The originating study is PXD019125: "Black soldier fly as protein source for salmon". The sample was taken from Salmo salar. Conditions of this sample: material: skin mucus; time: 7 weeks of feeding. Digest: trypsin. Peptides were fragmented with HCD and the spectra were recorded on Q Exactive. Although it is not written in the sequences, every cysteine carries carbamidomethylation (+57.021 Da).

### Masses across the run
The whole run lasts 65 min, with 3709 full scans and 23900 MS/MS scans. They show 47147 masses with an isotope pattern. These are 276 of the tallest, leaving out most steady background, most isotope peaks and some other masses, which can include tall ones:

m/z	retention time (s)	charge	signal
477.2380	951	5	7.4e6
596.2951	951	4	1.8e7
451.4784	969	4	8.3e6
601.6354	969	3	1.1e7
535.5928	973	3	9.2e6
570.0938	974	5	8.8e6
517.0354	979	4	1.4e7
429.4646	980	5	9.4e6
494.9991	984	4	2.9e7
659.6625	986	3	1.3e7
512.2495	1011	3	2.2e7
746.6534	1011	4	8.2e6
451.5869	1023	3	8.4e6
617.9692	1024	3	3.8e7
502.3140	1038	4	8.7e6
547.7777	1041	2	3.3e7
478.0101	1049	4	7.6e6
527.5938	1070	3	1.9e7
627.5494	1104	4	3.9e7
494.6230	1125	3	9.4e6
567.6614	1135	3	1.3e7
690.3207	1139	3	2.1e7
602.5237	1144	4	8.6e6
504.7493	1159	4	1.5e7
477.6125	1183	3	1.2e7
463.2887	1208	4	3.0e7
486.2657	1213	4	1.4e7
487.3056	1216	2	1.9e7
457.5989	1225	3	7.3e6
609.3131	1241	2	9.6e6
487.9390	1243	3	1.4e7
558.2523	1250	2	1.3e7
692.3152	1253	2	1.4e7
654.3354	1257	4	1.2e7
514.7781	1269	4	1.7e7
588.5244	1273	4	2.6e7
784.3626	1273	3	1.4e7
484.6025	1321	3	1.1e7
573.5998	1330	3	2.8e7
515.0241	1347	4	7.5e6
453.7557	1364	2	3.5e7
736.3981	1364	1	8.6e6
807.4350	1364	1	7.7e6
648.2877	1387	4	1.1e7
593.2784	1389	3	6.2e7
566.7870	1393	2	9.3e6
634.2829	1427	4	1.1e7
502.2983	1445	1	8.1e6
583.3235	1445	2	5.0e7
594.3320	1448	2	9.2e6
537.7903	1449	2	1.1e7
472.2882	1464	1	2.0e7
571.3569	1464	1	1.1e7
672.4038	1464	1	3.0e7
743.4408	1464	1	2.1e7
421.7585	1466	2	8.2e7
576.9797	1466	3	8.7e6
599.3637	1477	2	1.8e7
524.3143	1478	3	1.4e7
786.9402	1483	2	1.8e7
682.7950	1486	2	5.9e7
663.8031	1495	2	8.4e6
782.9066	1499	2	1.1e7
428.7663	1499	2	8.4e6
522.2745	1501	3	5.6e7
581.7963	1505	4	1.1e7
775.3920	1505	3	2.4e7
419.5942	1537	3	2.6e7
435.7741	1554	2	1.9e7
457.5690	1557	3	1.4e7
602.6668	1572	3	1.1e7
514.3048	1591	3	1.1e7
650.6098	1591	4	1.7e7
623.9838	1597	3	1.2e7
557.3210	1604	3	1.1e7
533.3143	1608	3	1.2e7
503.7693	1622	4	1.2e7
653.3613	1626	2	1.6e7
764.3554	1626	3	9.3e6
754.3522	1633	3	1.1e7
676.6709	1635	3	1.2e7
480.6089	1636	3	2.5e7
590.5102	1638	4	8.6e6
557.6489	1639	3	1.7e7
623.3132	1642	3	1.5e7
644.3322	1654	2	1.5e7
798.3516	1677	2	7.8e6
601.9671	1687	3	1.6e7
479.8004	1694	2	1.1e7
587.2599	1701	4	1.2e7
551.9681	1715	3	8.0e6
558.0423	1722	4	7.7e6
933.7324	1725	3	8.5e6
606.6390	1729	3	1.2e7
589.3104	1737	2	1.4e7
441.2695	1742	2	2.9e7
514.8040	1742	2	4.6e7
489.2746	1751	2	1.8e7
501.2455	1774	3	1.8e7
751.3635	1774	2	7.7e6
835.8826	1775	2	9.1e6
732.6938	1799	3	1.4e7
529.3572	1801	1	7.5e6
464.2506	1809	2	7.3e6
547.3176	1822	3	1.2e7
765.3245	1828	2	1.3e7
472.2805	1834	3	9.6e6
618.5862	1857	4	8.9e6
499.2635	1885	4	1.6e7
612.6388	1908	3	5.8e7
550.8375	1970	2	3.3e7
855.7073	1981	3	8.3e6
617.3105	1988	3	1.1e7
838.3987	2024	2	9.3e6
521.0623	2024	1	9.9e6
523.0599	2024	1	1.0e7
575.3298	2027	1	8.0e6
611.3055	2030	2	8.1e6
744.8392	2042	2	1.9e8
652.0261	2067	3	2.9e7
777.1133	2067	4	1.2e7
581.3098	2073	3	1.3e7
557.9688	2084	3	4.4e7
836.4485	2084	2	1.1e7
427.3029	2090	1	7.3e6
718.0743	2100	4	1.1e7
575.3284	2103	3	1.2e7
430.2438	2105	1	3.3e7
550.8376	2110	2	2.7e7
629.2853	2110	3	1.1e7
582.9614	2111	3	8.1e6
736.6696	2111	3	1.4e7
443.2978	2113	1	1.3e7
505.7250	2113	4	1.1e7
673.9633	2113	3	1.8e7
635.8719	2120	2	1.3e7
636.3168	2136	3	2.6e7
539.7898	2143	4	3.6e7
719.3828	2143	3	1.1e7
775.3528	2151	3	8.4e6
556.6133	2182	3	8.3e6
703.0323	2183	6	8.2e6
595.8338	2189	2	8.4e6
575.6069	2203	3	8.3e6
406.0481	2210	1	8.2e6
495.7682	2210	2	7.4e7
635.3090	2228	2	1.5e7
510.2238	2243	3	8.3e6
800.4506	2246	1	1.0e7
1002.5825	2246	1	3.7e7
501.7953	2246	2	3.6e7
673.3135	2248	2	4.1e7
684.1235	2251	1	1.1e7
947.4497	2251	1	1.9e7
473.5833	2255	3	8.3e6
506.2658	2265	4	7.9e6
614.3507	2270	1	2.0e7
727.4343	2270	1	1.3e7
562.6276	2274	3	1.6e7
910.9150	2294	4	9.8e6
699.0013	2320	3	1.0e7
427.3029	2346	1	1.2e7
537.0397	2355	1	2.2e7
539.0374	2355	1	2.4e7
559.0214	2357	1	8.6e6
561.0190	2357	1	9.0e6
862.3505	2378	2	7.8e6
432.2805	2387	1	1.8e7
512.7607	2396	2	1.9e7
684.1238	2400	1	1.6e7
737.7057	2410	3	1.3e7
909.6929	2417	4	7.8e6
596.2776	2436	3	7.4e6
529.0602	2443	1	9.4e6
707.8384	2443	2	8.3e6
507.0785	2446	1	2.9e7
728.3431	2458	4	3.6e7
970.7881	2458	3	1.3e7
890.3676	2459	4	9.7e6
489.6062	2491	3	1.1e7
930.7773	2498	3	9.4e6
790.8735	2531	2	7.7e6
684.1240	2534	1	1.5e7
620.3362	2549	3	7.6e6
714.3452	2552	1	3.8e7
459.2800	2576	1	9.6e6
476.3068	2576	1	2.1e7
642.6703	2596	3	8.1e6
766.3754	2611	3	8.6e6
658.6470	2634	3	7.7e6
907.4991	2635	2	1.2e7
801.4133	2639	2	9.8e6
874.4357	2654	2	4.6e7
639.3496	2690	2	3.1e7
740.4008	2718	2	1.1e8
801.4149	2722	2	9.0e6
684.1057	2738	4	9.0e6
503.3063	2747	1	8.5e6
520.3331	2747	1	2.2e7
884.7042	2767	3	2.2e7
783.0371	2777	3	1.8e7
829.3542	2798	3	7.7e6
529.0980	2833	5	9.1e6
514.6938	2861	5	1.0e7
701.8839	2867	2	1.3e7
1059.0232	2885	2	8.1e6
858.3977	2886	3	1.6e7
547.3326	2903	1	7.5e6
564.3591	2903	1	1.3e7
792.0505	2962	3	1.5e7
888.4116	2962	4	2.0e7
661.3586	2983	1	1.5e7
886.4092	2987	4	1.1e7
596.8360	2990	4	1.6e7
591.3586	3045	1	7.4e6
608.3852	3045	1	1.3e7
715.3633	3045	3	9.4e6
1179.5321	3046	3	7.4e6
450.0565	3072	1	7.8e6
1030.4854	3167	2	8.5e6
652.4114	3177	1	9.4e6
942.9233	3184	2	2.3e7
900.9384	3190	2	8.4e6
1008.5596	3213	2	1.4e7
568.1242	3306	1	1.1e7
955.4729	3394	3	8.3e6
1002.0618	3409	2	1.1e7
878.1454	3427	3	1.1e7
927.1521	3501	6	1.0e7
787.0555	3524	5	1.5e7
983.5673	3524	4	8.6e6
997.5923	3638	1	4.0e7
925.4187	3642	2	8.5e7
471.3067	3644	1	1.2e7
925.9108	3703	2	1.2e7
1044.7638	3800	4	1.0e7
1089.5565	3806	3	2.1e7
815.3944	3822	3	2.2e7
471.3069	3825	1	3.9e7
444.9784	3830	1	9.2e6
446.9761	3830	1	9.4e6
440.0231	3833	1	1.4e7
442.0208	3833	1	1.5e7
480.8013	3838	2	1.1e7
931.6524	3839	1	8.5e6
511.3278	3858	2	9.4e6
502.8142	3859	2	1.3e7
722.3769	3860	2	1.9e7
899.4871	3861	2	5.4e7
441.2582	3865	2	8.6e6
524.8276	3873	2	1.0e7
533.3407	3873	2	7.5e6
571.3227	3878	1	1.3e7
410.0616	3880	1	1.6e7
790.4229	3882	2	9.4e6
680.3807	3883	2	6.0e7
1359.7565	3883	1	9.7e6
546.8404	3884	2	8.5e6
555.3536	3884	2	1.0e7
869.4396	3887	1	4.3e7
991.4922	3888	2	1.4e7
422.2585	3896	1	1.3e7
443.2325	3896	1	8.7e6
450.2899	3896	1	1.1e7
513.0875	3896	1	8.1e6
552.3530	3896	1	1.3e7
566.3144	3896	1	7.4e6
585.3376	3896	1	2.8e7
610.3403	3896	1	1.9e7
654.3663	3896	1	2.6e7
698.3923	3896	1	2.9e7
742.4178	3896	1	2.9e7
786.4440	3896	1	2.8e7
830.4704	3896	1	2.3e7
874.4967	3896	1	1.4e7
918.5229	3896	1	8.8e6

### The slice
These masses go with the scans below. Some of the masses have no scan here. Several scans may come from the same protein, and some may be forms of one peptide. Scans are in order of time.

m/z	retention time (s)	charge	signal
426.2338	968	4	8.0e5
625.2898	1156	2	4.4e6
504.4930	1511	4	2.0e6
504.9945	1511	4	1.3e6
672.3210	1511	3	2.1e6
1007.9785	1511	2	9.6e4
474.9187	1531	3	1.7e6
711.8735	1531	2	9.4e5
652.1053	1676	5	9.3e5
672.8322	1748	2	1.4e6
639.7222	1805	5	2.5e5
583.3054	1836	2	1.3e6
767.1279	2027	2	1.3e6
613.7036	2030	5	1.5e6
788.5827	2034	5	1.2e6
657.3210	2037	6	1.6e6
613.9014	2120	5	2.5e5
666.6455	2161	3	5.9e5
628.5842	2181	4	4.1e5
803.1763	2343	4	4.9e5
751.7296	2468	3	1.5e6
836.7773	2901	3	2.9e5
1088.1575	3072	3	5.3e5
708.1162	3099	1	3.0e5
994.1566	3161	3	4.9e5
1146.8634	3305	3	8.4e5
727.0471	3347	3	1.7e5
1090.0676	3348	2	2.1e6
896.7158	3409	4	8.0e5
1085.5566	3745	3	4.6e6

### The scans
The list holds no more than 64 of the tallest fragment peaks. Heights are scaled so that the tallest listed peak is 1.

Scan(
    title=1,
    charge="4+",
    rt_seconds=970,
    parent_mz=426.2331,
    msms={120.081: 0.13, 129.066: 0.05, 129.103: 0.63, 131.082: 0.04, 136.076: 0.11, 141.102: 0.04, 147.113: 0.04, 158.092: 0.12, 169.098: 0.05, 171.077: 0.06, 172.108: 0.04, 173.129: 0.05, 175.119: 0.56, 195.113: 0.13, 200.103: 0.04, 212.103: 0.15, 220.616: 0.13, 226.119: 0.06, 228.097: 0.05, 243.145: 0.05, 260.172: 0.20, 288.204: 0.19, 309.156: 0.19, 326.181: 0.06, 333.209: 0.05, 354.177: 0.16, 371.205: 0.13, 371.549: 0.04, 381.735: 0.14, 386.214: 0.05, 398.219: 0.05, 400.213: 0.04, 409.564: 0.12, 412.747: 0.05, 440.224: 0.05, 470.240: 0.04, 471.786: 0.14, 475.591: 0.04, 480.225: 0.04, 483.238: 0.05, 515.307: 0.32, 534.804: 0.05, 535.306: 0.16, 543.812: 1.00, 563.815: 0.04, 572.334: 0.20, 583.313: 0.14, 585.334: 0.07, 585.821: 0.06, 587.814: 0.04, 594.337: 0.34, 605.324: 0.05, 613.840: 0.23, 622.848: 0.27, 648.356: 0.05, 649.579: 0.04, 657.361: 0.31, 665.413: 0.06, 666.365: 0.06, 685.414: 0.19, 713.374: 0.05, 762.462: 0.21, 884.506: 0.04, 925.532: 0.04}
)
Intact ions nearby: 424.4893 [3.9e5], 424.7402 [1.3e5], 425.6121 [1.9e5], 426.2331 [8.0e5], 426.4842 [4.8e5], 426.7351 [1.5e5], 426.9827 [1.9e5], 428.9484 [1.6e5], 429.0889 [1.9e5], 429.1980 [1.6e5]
Peptide matches: {"KGGQSGTGSTRLFHIR": "99%"}
Fragment assignments:
175.12  y1+
288.20  y2+
572.33  y4+
685.41  y5+
471.79  y7++
515.31  y8++
543.81  y9++
594.34  y10++
622.85  y11++
666.37  y12++
243.15  b3+
371.21  b4+
158.09  y1-NH3+
412.75  y6-NH3++
925.53  y7-NH3+
534.80  y9-H2O++
585.33  y10-H2O++
585.82  y10-NH3++
613.84  y11-H2O++
657.36  y12-H2O++
169.10  b2-NH3+
226.12  b3-NH3+
354.18  b4-NH3+
440.22  b5-H2O+
220.62  b5-H2O++
398.22  internal LFH
120.08  immonium F

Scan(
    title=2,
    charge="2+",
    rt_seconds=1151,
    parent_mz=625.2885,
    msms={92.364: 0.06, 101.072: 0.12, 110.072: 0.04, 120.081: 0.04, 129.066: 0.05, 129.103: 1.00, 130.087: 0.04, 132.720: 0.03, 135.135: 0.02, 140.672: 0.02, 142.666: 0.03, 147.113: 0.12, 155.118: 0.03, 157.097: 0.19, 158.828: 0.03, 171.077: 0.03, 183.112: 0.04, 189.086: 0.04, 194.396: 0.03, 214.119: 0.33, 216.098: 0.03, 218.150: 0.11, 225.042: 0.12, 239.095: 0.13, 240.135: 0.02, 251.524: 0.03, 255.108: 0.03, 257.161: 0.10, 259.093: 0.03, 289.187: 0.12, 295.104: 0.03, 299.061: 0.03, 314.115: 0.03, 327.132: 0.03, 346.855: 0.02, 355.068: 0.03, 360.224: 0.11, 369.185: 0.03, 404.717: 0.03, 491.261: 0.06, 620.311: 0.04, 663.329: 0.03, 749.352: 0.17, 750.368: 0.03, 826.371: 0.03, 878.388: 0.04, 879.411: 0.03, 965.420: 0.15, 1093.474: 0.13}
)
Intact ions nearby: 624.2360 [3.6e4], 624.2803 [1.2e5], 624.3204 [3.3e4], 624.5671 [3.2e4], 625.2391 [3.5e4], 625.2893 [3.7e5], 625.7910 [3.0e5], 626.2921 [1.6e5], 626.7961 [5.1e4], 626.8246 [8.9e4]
Peptide matches: {"GVGASEEEMAAAK": "99%"}
Fragment assignments:
147.11  y1+
218.15  y2+
289.19  y3+
360.22  y4+
491.26  y5+
620.31  y6+
749.35  y7+
878.39  y8+
965.42  y9+
1093.47  y11+
157.10  b2+
214.12  b3+
130.09  y1-NH3+
129.10  a2+
101.07  internal GA-CO
129.07  internal GA
216.10  internal GAS
259.09  internal EE

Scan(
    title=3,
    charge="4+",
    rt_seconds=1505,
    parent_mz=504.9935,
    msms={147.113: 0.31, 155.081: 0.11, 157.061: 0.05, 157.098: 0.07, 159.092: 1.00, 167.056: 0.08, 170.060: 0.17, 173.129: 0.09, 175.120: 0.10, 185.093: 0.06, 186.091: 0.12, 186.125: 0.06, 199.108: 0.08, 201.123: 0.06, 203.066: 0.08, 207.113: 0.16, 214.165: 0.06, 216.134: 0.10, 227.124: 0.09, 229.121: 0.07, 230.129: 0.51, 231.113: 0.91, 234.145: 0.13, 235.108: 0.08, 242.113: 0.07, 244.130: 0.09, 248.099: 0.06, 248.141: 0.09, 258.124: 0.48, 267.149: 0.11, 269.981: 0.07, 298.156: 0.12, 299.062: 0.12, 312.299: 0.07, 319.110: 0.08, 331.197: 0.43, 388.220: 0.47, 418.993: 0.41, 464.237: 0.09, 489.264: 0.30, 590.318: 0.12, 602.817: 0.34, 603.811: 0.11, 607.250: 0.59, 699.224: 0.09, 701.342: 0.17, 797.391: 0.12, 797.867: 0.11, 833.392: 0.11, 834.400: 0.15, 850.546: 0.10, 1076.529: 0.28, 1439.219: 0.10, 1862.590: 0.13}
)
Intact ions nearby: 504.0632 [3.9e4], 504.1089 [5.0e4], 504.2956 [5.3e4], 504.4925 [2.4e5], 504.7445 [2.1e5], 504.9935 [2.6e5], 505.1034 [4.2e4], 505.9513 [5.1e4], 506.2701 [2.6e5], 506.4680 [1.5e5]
Peptide matches: {"QFFSDWKDKDQTTGPSK with an M+2 precursor": "99%"}
Fragment assignments:
147.11  y1+
234.15  y2+
331.20  y3+
388.22  y4+
489.26  y5+
590.32  y6+
833.39  y8+
1076.53  y10+
602.82  y11++
464.24  y12+++
216.13  y2-H2O+
157.10  y3-H2O++
701.34  y7-NH3+
258.12  b2-H2O+
607.25  b5-H2O+
248.14  a2+
155.08  internal GP
185.09  internal PS
203.07  internal SD
207.11  internal FS-CO
235.11  internal FS
242.11  internal GPS
244.13  internal KD
159.09  immonium W
834.40  y8+ isotope

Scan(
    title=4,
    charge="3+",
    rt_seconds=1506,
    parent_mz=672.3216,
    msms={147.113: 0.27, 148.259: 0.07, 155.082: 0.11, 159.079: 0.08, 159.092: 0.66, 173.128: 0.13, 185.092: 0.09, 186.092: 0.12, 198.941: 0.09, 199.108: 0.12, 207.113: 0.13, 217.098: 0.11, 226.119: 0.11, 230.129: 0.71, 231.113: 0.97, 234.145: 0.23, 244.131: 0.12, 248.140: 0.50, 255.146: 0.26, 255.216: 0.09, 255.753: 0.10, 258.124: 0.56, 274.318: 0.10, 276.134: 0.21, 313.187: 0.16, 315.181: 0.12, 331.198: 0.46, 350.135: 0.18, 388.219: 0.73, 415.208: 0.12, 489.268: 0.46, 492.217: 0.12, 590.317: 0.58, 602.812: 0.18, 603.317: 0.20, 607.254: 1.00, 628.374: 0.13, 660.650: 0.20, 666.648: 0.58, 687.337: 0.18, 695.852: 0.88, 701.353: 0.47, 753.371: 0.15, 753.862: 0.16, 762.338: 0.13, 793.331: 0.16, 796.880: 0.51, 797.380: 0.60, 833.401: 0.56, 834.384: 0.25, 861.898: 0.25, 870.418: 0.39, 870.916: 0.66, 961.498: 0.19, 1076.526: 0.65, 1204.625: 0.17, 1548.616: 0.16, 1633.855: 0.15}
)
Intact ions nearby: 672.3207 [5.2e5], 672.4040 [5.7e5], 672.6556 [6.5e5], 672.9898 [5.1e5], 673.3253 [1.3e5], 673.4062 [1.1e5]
Peptide matches: {"QFFSDWKDKDQTTGPSK": "99%"}
Fragment assignments:
147.11  y1+
234.15  y2+
331.20  y3+
388.22  y4+
489.27  y5+
590.32  y6+
833.40  y8+
961.50  y9+
1076.53  y10+
1204.63  y11+
602.81  y11++
695.85  y12++
753.37  y13++
796.88  y14++
870.42  y15++
276.13  b2+
313.19  y3-H2O+
701.35  y7-NH3+
687.34  y12-NH3++
861.90  y15-NH3++
258.12  b2-H2O+
607.25  b5-H2O+
793.33  b6-H2O+
248.14  a2+
666.65  precursor-NH3+++
155.08  internal GP
185.09  internal PS
244.13  internal KD
315.18  internal WK
350.14  internal FSD
159.09  immonium W
603.32  y11++ isotope
797.38  y14++ isotope
870.92  y15++ isotope

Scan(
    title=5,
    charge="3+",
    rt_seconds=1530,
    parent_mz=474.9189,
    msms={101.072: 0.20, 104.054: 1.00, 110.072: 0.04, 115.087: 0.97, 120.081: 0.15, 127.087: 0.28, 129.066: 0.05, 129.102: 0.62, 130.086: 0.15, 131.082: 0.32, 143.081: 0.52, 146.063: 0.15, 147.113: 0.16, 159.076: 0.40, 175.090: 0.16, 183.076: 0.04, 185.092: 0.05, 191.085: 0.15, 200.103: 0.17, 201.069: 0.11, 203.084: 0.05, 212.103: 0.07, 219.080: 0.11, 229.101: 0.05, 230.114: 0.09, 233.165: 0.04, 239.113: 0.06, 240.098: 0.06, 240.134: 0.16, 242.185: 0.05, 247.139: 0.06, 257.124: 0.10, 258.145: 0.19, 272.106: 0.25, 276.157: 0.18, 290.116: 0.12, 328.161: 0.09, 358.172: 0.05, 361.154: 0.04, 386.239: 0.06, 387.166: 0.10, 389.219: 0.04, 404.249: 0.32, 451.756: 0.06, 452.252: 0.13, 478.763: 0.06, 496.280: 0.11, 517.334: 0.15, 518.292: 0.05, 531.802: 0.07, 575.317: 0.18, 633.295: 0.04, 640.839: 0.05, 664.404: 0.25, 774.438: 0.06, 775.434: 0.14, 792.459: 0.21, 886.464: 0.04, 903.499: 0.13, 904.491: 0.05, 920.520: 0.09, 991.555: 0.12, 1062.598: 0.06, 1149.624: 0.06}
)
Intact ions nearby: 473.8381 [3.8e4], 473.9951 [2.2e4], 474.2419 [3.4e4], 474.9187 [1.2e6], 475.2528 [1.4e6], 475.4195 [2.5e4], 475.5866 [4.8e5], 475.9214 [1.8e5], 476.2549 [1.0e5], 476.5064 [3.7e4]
Peptide matches: {"AAMSAAQQFIKEK": "99%"}
Fragment assignments:
147.11  y1+
276.16  y2+
404.25  y3+
517.33  y4+
664.40  y5+
792.46  y6+
920.52  y7+
991.56  y8+
496.28  y8++
1062.60  y9+
531.80  y9++
1149.62  y10+
575.32  y10++
640.84  y11++
143.08  b2+
361.15  b4+
129.10  y1-H2O+
130.09  y1-NH3+
258.15  y2-H2O+
386.24  y3-H2O+
775.43  y6-NH3+
903.50  y7-NH3+
451.76  y7-H2O++
452.25  y7-NH3++
115.09  a2+
131.08  internal SA-CO
159.08  internal SA
175.09  internal AM-CO
191.09  internal MS-CO
200.10  internal AQ
201.07  internal MS-H2O
203.08  internal AM
212.10  internal SAA-H2O
219.08  internal MS
230.11  internal SAA
242.19  internal IK
257.12  internal QQ
272.11  internal AMS-H2O
290.12  internal AMS
328.16  internal AQQ
358.17  internal SAAQ
389.22  internal QFI
101.07  immonium Q
104.05  immonium M
120.08  immonium F

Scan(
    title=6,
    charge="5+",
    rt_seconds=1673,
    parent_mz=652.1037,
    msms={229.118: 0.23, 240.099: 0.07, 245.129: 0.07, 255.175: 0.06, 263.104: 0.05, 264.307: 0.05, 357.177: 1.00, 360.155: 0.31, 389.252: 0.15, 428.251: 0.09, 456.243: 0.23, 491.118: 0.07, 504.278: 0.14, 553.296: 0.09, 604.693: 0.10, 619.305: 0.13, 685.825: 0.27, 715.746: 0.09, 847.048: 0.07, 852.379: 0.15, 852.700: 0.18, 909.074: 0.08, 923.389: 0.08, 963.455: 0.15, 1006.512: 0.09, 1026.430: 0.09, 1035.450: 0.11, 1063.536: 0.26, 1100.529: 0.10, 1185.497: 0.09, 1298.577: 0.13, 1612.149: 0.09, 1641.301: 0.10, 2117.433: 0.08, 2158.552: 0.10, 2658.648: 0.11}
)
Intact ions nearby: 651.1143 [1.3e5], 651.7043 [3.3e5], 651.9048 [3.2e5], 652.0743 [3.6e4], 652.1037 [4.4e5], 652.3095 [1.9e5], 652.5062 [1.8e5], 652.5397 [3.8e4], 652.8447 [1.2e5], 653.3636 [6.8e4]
Peptide matches: {"VEQVPFDASTLHSNNNMAAQHNMVDDGKGK with an M+2 precursor": "35%", "VEQVPFDASTLHSNN(deam)NMAAQHNMVDDGKGK with an M+1 precursor": "20%", "VEQVPFDASTLHSN(deam)NNMAAQHNMVDDGKGK with an M+1 precursor": "20%", "VEQVPFDASTLHSNNN(deam)MAAQHNMVDDGKGK with an M+1 precursor": "20%"}
A deamidated peptide is hard to tell from a heavier isotope of the unmodified one.
Fragment assignments under the best match:
389.25  y4+
504.28  y5+
619.31  y6+
963.46  y9+
1100.53  y10+
685.83  y13++
852.38  y24+++
229.12  b2+
357.18  b3+
456.24  b4+
553.30  b5+
428.25  a4+
245.13  internal PF
263.10  internal FD
360.16  internal PFD

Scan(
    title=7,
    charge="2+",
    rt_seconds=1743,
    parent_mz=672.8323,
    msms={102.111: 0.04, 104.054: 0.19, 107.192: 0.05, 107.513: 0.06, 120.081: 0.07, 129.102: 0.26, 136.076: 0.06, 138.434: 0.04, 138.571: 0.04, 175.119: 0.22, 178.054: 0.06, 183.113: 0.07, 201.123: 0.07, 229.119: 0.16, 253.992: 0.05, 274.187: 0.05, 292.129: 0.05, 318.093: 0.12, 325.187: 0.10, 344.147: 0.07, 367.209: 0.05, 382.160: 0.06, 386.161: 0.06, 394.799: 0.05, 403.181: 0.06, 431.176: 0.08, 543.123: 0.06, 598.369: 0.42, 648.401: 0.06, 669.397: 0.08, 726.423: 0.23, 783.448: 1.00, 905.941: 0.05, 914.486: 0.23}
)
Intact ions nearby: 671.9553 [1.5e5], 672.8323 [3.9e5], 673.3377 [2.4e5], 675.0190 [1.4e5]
Peptide matches: {"LDDSMGGAPVQVR": "99%"}
Fragment assignments:
175.12  y1+
274.19  y2+
598.37  y5+
669.40  y6+
726.42  y7+
783.45  y8+
914.49  y9+
229.12  b2+
344.15  b3+
431.18  b4+
201.12  a2+
403.18  a4+
318.09  internal DDS
325.19  internal PVQ
104.05  immonium M

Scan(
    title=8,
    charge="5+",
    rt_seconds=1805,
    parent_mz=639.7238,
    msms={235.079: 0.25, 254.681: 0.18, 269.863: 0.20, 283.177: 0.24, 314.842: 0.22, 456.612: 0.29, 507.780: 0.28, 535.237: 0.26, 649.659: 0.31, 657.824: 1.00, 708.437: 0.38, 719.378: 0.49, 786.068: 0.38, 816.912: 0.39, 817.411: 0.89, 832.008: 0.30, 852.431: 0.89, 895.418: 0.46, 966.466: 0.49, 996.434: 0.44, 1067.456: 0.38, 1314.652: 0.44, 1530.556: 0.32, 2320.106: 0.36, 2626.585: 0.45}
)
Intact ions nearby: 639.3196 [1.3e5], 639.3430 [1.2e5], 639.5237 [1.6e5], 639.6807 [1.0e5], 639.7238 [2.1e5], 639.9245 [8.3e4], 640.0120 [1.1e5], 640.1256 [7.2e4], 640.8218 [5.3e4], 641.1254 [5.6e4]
Peptide matches: {"VTQGQEPPHLMSLFQGKPMMVHNGGTSRK with an M+2 precursor": "60%"}
Fragment assignments:
719.38  y7+
1314.65  y12+
657.82  y12++
786.07  y21+++
2320.11  b21-NH3+
283.18  internal GKP

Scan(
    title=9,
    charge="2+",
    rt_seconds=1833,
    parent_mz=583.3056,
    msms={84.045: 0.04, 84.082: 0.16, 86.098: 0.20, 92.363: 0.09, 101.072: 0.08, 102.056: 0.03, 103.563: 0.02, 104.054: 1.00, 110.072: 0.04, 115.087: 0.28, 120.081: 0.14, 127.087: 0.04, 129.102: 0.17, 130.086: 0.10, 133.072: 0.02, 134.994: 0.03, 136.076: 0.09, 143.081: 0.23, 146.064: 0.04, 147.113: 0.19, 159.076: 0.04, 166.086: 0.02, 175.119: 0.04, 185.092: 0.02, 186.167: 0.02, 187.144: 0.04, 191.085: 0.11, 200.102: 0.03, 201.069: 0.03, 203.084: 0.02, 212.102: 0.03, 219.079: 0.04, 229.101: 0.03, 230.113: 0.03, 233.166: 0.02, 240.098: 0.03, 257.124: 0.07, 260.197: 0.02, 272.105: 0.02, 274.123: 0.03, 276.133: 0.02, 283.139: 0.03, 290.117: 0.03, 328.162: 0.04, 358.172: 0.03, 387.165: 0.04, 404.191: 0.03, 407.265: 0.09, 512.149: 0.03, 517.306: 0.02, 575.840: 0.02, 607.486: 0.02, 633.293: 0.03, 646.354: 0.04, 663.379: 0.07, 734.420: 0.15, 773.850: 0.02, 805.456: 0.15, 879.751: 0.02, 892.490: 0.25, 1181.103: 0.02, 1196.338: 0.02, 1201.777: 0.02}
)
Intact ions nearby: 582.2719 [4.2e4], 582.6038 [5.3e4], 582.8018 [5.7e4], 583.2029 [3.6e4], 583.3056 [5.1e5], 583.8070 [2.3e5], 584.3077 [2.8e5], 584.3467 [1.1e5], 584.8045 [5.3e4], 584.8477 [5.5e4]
Relative to scan 5, the neutral mass is about 257.14 Da lighter. The peaks in common include scan 5's b2+ and y1+. Moved by the same mass: that scan's y4+ to 260.20 (y2+ here), y5+ to 407.27 (y3+ here), y7+ to 663.38 (y5+ here), y8+ to 734.42 (y6+ here), y9+ to 805.46 (y7+ here).
Peptide matches: {"AAMSAAQQFIK": "99%"}
Fragment assignments:
147.11  y1+
260.20  y2+
407.27  y3+
663.38  y5+
734.42  y6+
805.46  y7+
892.49  y8+
143.08  b2+
274.12  b3+
129.10  y1-H2O+
130.09  y1-NH3+
646.35  y5-NH3+
115.09  a2+
159.08  internal SA
191.09  internal MS-CO
200.10  internal AQ
201.07  internal MS-H2O
203.08  internal AM
212.10  internal SAA-H2O
219.08  internal MS
230.11  internal SAA
257.12  internal QQ
272.11  internal AMS-H2O
276.13  internal QF
290.12  internal AMS
328.16  internal AQQ
358.17  internal SAAQ
404.19  internal QQF
84.05  immonium Q-NH3
84.08  immonium K-NH3
86.10  immonium L/I
101.07  immonium Q
104.05  immonium M
120.08  immonium F

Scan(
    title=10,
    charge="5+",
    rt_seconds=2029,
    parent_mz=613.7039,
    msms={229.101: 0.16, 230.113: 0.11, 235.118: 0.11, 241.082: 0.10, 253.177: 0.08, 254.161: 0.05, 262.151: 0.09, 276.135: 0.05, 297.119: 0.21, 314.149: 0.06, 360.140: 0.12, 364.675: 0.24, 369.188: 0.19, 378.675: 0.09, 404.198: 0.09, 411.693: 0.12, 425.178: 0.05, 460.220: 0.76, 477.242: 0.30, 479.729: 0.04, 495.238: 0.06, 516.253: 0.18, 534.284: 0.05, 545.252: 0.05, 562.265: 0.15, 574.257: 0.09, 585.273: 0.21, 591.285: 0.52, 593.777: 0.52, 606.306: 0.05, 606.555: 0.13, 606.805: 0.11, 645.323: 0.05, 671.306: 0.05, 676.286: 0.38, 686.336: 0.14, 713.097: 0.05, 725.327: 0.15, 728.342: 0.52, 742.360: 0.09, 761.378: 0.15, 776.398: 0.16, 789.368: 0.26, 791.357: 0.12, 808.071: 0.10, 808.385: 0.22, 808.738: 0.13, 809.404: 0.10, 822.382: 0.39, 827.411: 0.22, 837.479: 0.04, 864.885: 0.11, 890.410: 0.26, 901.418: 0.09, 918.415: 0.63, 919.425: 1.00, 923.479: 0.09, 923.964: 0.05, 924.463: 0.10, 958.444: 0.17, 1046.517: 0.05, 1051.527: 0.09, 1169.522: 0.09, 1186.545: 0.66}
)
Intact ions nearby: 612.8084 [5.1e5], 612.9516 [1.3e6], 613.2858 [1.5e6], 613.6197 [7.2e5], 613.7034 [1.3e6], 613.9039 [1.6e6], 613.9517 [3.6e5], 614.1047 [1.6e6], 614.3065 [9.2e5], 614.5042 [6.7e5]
Peptide matches: {"VTQGQEPPHLMSLFQGKPMMVHNGGTSR": "90%"}
Fragment assignments:
262.15  y2+
477.24  y5+
591.29  y6+
728.34  y7+
364.68  y7++
827.41  y8+
958.44  y9+
479.73  y9++
545.25  y10++
1186.55  y11+
593.78  y11++
686.34  y13++
923.96  y17++
808.07  y22+++
574.26  y6-NH3+
809.40  y8-H2O+
1169.52  y11-NH3+
229.10  internal PM
230.11  internal TQ
235.12  internal PH
276.14  internal FQ
314.15  internal QGQ
360.14  internal PMM
924.46  y17++ isotope

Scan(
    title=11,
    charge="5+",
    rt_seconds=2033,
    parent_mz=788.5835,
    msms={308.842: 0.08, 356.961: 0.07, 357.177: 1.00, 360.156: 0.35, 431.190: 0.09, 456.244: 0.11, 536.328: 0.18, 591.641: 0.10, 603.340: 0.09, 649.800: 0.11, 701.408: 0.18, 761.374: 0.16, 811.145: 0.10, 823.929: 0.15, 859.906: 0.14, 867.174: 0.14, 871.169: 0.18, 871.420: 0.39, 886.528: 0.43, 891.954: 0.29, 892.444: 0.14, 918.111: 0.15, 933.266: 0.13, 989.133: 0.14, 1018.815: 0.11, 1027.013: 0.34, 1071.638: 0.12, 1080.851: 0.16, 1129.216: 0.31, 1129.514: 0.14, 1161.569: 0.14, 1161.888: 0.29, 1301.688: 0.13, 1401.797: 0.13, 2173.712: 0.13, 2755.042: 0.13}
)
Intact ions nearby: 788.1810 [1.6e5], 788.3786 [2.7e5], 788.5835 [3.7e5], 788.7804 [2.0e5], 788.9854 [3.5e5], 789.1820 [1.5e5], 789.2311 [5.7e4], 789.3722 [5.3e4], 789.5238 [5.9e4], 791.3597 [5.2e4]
Peptide matches: {"VEQVPFDASTLHSNNNMAAQHNMVDDGKGKVQIWR with an M+2 precursor": "55%"}
Fragment assignments:
701.41  y5+
886.53  y7+
1071.64  y9+
536.33  y9++
1301.69  y11+
891.95  y15++
1027.01  y18++
357.18  b3+
456.24  b4+
360.16  internal PFD
431.19  internal PFDA

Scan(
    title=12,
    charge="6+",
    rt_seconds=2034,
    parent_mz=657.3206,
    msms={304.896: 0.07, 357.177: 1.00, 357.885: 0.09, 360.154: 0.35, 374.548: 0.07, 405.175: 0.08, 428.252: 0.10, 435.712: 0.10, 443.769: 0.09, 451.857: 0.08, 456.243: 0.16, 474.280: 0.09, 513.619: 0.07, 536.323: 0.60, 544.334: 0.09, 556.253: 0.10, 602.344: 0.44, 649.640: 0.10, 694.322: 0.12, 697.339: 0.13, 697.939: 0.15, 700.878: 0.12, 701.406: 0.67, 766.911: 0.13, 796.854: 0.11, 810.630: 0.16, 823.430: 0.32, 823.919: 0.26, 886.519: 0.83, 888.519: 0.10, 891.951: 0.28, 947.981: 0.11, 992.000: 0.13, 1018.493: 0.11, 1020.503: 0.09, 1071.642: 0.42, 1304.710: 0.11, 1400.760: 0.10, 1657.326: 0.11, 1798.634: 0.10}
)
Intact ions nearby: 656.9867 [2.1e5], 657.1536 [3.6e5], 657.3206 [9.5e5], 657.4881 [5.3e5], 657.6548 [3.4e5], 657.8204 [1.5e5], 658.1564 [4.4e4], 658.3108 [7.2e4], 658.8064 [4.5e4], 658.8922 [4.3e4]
Peptide matches: {"VEQVPFDASTLHSNNNMAAQHNMVDDGKGKVQIWR with an M+2 precursor": "65%", "VEQVPFDASTLHSNNNMAAQ(deam)HNMVDDGKGKVQIWR with an M+1 precursor": "10%"}
A deamidated peptide is hard to tell from a heavier isotope of the unmodified one.
Fragment assignments under the best match:
474.28  y3+
602.34  y4+
701.41  y5+
886.52  y7+
443.77  y7++
1071.64  y9+
536.32  y9++
357.89  y9+++
1400.76  y12+
700.88  y12++
823.43  y14++
891.95  y15++
357.18  b3+
456.24  b4+
1018.49  y18-NH3++
697.34  b13-H2O++
428.25  a4+
360.15  internal PFD

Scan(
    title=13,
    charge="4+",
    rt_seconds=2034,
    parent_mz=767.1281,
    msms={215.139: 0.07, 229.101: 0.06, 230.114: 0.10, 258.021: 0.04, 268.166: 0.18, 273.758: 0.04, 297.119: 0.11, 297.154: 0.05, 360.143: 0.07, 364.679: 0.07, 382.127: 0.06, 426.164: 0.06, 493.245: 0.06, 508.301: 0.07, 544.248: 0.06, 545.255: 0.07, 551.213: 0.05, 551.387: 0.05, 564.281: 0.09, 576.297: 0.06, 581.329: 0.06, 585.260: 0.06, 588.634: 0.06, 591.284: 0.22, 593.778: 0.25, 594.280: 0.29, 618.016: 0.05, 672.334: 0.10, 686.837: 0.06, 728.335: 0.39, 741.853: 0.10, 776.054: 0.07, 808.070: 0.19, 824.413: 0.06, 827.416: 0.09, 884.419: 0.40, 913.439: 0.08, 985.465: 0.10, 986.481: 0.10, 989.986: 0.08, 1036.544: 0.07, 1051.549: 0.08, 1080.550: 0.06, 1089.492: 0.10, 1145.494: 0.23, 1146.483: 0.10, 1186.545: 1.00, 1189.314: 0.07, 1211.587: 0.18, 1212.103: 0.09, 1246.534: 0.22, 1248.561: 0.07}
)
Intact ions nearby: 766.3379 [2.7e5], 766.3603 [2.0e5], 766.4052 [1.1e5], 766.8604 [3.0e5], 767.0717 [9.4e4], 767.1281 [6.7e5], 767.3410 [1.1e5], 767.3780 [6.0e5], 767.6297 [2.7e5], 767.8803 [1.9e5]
Peptide matches: {"VTQGQEPPHLMSLFQGKPMMVHNGGTSR with an M+1 precursor": "60%"}
Fragment assignments:
591.28  y6+
728.34  y7+
364.68  y7++
827.42  y8+
1089.49  y10+
545.26  y10++
1186.55  y11+
593.78  y11++
1211.59  y22++
808.07  y22+++
585.26  y11-NH3++
741.85  y14-NH3++
229.10  internal PM
230.11  internal TQ
360.14  internal PMM
576.30  internal PPHLM
594.28  y11++ isotope

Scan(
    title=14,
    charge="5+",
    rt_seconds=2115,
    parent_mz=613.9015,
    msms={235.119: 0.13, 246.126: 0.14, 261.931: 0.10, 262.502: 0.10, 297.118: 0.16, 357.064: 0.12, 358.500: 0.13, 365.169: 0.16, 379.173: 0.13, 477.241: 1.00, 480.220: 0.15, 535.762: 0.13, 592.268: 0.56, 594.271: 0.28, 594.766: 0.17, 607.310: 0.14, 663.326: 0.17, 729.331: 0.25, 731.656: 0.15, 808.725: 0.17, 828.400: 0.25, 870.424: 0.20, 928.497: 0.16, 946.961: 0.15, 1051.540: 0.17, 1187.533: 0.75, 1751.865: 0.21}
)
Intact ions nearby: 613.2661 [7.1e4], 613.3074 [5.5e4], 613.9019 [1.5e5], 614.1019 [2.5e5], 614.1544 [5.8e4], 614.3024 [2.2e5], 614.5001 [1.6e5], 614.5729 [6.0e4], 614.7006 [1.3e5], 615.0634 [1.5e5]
Relative to scan 10, this peptide measures about 0.99 Da heavier. Recurring here: that scan's y5+. Shifted by that mass, divided by the ion's charge: that scan's y6+ to 592.27, y7+ to 729.33, y7++ to 365.17, y8+ to 828.40, y9++ to 480.22.
Peptide matches: {"VTQGQEPPHLMSLFQGKPMMVHN(deam)GGTSR": "60%"}
Fragment assignments:
477.24  y5+
592.27  y6+
729.33  y7+
365.17  y7++
828.40  y8+
480.22  y9++
1187.53  y11+
594.27  y11++
535.76  b10-NH3++
235.12  internal PH
663.33  internal PPHLMS

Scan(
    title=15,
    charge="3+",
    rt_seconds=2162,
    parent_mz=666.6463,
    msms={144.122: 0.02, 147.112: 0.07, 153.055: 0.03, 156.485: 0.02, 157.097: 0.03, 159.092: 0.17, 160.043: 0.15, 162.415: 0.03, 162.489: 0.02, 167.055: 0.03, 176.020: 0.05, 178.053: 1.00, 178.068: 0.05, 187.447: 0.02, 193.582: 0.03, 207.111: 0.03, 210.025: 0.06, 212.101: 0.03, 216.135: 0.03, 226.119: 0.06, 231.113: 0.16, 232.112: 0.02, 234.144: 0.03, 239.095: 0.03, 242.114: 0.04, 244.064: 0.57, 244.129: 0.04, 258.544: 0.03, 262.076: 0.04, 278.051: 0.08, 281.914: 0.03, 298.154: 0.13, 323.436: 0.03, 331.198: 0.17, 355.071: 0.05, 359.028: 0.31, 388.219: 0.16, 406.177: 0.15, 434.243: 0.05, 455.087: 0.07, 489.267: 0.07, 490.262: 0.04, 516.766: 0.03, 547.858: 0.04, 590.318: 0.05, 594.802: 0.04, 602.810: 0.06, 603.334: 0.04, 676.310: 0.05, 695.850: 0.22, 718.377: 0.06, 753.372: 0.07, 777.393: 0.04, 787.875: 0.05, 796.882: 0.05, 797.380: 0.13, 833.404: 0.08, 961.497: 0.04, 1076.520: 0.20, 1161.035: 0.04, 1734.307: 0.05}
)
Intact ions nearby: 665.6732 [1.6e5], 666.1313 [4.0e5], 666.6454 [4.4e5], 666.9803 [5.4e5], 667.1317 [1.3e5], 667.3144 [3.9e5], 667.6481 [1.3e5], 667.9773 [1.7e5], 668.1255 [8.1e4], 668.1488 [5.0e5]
Against scan 4, the neutral mass is about 17.03 Da lighter. Shared peaks include scan 4's y6+, y8+, y9+, y10+, y11++, y12++, y13++ and y14++.
Peptide matches: {"(pyro)-QFFSDWKDKDQTTGPSK": "99%"}
Fragment assignments:
147.11  y1+
234.14  y2+
331.20  y3+
388.22  y4+
489.27  y5+
590.32  y6+
718.38  y7+
833.40  y8+
961.50  y9+
1076.52  y10+
602.81  y11++
695.85  y12++
753.37  y13++
796.88  y14++
406.18  b3+
216.14  y2-H2O+
157.10  y3-H2O++
787.88  y14-H2O++
231.11  a2+
242.11  internal GPS
159.09  immonium W

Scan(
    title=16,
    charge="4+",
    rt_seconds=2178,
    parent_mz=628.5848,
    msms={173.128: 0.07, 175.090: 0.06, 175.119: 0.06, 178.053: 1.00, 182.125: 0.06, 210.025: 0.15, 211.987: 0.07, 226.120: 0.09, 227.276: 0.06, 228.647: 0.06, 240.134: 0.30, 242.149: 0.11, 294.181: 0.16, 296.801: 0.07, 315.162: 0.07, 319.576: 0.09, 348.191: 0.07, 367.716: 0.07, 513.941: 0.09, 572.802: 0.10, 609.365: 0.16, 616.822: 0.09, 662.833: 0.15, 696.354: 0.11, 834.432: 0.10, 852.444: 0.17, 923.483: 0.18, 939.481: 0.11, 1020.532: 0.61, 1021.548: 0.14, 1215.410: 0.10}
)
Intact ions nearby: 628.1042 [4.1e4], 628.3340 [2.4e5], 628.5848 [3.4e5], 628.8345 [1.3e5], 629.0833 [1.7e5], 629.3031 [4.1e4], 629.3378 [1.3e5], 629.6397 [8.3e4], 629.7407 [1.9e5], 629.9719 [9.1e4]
Peptide matches: {"EKGYSDKTQIQVLPAGGETTLFK with an M+1 precursor": "90%"}
Fragment assignments:
294.18  y2+
609.37  y5+
852.44  y8+
923.48  y9+
1020.53  y10+
315.16  b3+
834.43  y8-H2O+
240.13  b2-H2O+
226.12  internal PAG

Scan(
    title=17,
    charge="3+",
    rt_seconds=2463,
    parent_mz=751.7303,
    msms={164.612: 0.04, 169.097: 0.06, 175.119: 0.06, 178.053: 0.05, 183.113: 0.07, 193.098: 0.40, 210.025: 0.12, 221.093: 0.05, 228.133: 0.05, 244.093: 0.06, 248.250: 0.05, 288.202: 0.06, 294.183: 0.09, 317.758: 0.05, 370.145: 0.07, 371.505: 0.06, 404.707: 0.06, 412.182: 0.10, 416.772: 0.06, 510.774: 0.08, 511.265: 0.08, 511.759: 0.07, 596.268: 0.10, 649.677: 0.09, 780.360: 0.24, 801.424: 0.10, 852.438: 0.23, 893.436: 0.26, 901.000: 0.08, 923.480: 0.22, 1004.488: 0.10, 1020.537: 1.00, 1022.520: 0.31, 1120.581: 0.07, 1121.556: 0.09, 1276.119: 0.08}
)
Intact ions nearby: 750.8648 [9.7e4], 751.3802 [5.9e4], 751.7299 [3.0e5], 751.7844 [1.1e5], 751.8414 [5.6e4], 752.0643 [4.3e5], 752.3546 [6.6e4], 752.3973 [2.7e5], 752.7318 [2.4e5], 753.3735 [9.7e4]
Peptide matches: {"GYSDKTQIQVLPAGGETTLFK": "90%"}
Fragment assignments:
294.18  y2+
852.44  y8+
923.48  y9+
1020.54  y10+
510.77  y10++
221.09  b2+
780.36  b7+
893.44  b8+
1120.58  b10+
1004.49  b9-NH3+
193.10  a2+
169.10  internal PA
228.13  internal QV
244.09  internal GGE
412.18  internal PAGGE

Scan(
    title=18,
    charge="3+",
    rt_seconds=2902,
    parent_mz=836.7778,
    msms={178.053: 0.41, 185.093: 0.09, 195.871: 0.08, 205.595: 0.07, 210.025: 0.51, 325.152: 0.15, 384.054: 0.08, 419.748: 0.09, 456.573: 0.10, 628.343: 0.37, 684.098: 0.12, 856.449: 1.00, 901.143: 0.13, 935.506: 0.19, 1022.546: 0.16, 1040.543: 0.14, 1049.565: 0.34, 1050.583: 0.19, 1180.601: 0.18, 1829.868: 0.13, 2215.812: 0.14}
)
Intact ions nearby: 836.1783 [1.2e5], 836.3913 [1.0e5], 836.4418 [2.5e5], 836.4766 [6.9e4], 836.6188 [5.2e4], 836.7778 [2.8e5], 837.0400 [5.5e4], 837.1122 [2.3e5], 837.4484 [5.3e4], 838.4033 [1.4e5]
Peptide matches: {"ATRAVEVEPSASFLNTNDVFVLK with an M+1 precursor": "60%"}
Fragment assignments:
935.51  y8+
1049.57  y9+
628.34  b6+
856.45  b8+
1040.54  b10+
1022.55  b10-H2O+
1180.60  b12-H2O+
185.09  internal PS

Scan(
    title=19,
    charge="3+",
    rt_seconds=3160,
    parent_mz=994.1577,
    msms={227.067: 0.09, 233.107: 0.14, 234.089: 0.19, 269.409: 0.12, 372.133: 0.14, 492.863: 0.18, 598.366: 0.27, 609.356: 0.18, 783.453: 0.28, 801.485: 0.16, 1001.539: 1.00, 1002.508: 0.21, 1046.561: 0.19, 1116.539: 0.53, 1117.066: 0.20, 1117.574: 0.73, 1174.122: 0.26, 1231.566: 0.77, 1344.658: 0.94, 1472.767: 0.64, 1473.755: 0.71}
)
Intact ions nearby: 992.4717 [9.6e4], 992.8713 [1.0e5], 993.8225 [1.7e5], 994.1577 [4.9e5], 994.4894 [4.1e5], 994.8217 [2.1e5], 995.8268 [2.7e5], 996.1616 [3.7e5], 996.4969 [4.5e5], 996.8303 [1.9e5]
Peptide matches: {"CTQDELAASAFLTVKLDDSMGGAPVQVR with an M+1 precursor": "90%"}
Fragment assignments:
598.37  y5+
783.45  y8+
1001.54  y10+
1116.54  y11+
1231.57  y12+
1344.66  y13+
1472.77  y14+
1117.07  y22++
372.13  b3-H2O+
234.09  a2+
1117.57  y22++ isotope

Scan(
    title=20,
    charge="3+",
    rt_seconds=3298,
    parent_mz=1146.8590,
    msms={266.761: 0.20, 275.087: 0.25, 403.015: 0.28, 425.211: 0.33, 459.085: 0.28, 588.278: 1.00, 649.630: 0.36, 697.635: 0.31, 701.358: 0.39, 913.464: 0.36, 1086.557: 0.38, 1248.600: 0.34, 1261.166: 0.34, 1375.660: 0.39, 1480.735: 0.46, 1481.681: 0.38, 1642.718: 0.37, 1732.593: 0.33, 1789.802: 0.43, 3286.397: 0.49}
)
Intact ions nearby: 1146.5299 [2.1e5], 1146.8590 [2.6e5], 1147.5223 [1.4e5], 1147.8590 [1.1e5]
Peptide matches: {"VEDGDKVAVDPSSYGQFYGGDCYLILYSYR with an M+2 precursor": "55%"}
Fragment assignments:
425.21  y3+
588.28  y4+
701.36  y5+
1642.72  y13+
1789.80  y14+
913.46  b9+

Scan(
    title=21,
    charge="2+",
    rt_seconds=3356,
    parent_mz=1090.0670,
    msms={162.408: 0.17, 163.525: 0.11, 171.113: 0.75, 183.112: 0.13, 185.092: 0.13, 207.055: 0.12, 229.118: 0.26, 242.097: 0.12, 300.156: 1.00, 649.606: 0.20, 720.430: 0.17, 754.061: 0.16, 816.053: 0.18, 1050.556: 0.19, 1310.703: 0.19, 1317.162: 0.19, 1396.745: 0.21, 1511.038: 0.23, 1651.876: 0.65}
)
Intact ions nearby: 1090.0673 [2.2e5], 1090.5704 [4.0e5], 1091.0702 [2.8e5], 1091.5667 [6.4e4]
Peptide matches: {"AVEVEPSASFLNTNDVFVLK": "90%"}
Fragment assignments:
720.43  y6+
1396.75  y12+
1651.88  y15+
171.11  b2+
300.16  b3+
185.09  internal PS
229.12  internal VE

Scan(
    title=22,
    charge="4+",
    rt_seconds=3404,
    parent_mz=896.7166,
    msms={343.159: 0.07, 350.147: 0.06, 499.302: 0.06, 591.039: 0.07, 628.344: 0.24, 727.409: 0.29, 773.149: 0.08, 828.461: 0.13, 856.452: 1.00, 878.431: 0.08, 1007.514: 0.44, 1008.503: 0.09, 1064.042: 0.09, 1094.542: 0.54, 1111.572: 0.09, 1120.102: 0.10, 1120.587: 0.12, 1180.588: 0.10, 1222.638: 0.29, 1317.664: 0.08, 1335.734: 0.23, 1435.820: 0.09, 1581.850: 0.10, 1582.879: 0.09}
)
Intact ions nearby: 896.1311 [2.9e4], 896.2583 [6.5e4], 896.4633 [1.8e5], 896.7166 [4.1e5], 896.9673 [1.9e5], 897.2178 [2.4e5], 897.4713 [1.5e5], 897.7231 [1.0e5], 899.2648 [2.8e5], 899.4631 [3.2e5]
Peptide matches: {"ATRAVEVEPSASFLNTNDVFVLKSPTAMFVWR with an M+1 precursor": "85%"}
Fragment assignments:
1007.51  y8+
1094.54  y9+
1222.64  y10+
1335.73  y11+
1581.85  y13+
499.30  b5+
628.34  b6+
727.41  b7+
856.45  b8+
1111.57  b11+
1180.59  b12-H2O+
828.46  a8+
343.16  internal PSAS

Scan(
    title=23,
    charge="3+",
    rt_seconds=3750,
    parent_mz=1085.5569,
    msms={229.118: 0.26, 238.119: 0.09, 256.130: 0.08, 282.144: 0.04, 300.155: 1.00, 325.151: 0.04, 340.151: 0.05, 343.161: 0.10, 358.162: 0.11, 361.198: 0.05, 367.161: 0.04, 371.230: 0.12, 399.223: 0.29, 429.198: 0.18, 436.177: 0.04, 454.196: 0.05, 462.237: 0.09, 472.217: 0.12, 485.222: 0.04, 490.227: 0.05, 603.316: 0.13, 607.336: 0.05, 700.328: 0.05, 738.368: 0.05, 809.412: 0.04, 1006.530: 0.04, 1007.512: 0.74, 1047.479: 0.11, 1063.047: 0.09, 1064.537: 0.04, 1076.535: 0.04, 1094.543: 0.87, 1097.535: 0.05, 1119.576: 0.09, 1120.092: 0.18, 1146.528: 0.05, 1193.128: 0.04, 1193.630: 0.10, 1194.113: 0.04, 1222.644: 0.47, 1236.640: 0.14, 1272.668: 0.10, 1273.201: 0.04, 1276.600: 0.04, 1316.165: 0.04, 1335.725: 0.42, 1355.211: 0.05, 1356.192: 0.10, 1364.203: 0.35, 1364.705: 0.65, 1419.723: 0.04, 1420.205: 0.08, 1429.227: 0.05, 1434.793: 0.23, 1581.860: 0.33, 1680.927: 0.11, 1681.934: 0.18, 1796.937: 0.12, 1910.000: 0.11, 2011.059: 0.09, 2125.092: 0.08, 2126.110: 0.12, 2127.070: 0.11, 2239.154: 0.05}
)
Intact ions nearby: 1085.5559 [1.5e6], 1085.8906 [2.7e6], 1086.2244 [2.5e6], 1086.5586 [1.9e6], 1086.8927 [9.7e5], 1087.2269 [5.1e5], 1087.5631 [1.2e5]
Peptide matches: {"AVEVEPSASFLNTNDVFVLKSPTAMFVWR": "99%"}
Fragment assignments:
361.20  y2+
607.34  y4+
738.37  y5+
809.41  y6+
1007.51  y8+
1094.54  y9+
1222.64  y10+
1335.73  y11+
1434.79  y12+
1581.86  y13+
1680.93  y14+
1910.00  y16+
2011.06  y17+
2125.09  y18+
1063.05  y18++
1193.13  y20++
1236.64  y21++
1364.20  y24++
300.16  b3+
399.22  b4+
1076.54  y9-H2O+
603.32  y10-NH3++
1419.72  y25-H2O++
1420.21  y25-NH3++
282.14  b3-H2O+
1316.17  b25-NH3++
371.23  a4+
229.12  internal VE
238.12  internal PSA-H2O
256.13  internal PSA
340.15  internal EVE-H2O
343.16  internal PSAS
358.16  internal EVE
462.24  internal SFLN
490.23  internal PSASF
1193.63  y20++ isotope
1364.71  y24++ isotope
1681.93  y14+ isotope
2126.11  y18+ isotope

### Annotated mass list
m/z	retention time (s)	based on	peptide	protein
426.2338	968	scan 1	KGGQSGTGSTRLFHIR	Macrophage-capping protein (A0A1S3QZ97)
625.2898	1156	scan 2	GVGASEEEMAAAK	Macrophage-capping protein (A0A1S3QZ97)
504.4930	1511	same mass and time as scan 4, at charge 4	QFFSDWKDKDQTTGPSK	Macrophage-capping protein (A0A1S3QZ97)
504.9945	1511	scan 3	QFFSDWKDKDQTTGPSK with an M+2 precursor	Macrophage-capping protein (A0A1S3QZ97)
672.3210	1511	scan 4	QFFSDWKDKDQTTGPSK	Macrophage-capping protein (A0A1S3QZ97)
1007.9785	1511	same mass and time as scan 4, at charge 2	QFFSDWKDKDQTTGPSK	Macrophage-capping protein (A0A1S3QZ97)
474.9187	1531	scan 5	AAMSAAQQFIKEK	Macrophage-capping protein (A0A1S3QZ97)
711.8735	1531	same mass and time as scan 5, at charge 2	AAMSAAQQFIKEK	Macrophage-capping protein (A0A1S3QZ97)
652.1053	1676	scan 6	VEQVPFDASTLHSNNNMAAQHNMVDDGKGK with an M+2 precursor (uncertain)	Macrophage-capping protein (A0A1S3QZ97)
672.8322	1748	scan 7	LDDSMGGAPVQVR	Macrophage-capping protein (A0A1S3QZ97)
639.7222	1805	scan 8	VTQGQEPPHLMSLFQGKPMMVHNGGTSRK with an M+2 precursor (uncertain)	Macrophage-capping protein (A0A1S3QZ97), if the peptide is right
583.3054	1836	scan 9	AAMSAAQQFIK	Macrophage-capping protein (A0A1S3QZ97)
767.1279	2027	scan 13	VTQGQEPPHLMSLFQGKPMMVHNGGTSR with an M+1 precursor (uncertain)	Macrophage-capping protein (A0A1S3QZ97), if the peptide is right
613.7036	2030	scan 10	VTQGQEPPHLMSLFQGKPMMVHNGGTSR	Macrophage-capping protein (A0A1S3QZ97)
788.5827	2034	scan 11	VEQVPFDASTLHSNNNMAAQHNMVDDGKGKVQIWR with an M+2 precursor (uncertain)	Macrophage-capping protein (A0A1S3QZ97), if the peptide is right
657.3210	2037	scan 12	VEQVPFDASTLHSNNNMAAQHNMVDDGKGKVQIWR with an M+2 precursor (uncertain)	Macrophage-capping protein (A0A1S3QZ97), if the peptide is right
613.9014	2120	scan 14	VTQGQEPPHLMSLFQGKPMMVHN(deam)GGTSR (uncertain)	Macrophage-capping protein (A0A1S3QZ97), if the peptide is right
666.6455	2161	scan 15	(pyro)-QFFSDWKDKDQTTGPSK	Macrophage-capping protein (A0A1S3QZ97)
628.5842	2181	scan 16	EKGYSDKTQIQVLPAGGETTLFK with an M+1 precursor	Macrophage-capping protein (A0A1S3QZ97)
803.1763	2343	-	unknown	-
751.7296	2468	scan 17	GYSDKTQIQVLPAGGETTLFK	Macrophage-capping protein (A0A1S3QZ97)
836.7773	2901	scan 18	ATRAVEVEPSASFLNTNDVFVLK with an M+1 precursor (uncertain)	Macrophage-capping protein (A0A1S3QZ97), if the peptide is right
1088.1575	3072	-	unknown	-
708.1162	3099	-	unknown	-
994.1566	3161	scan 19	CTQDELAASAFLTVKLDDSMGGAPVQVR with an M+1 precursor	Macrophage-capping protein (A0A1S3QZ97)
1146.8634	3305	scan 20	VEDGDKVAVDPSSYGQFYGGDCYLILYSYR with an M+2 precursor (uncertain)	Macrophage-capping protein (A0A1S3QZ97), if the peptide is right
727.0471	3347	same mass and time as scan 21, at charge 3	AVEVEPSASFLNTNDVFVLK	Macrophage-capping protein (A0A1S3QZ97)
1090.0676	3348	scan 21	AVEVEPSASFLNTNDVFVLK	Macrophage-capping protein (A0A1S3QZ97)
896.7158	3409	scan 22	ATRAVEVEPSASFLNTNDVFVLKSPTAMFVWR with an M+1 precursor	Macrophage-capping protein (A0A1S3QZ97)
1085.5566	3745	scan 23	AVEVEPSASFLNTNDVFVLKSPTAMFVWR	Macrophage-capping protein (A0A1S3QZ97)

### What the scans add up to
- Scans 1, 2, 3, 4, 5, 6, 7, 9, 10, 15, 16, 17, 19, 21, 22 and 23: 14 peptides of Macrophage-capping protein (LOC106598932, A0A1S3QZ97). These scans cover residues 301-351, 361-390, 442-513 and 519-563 of its 720 residues. Scans 8, 11, 12, 13, 14, 18 and 20 may belong here too.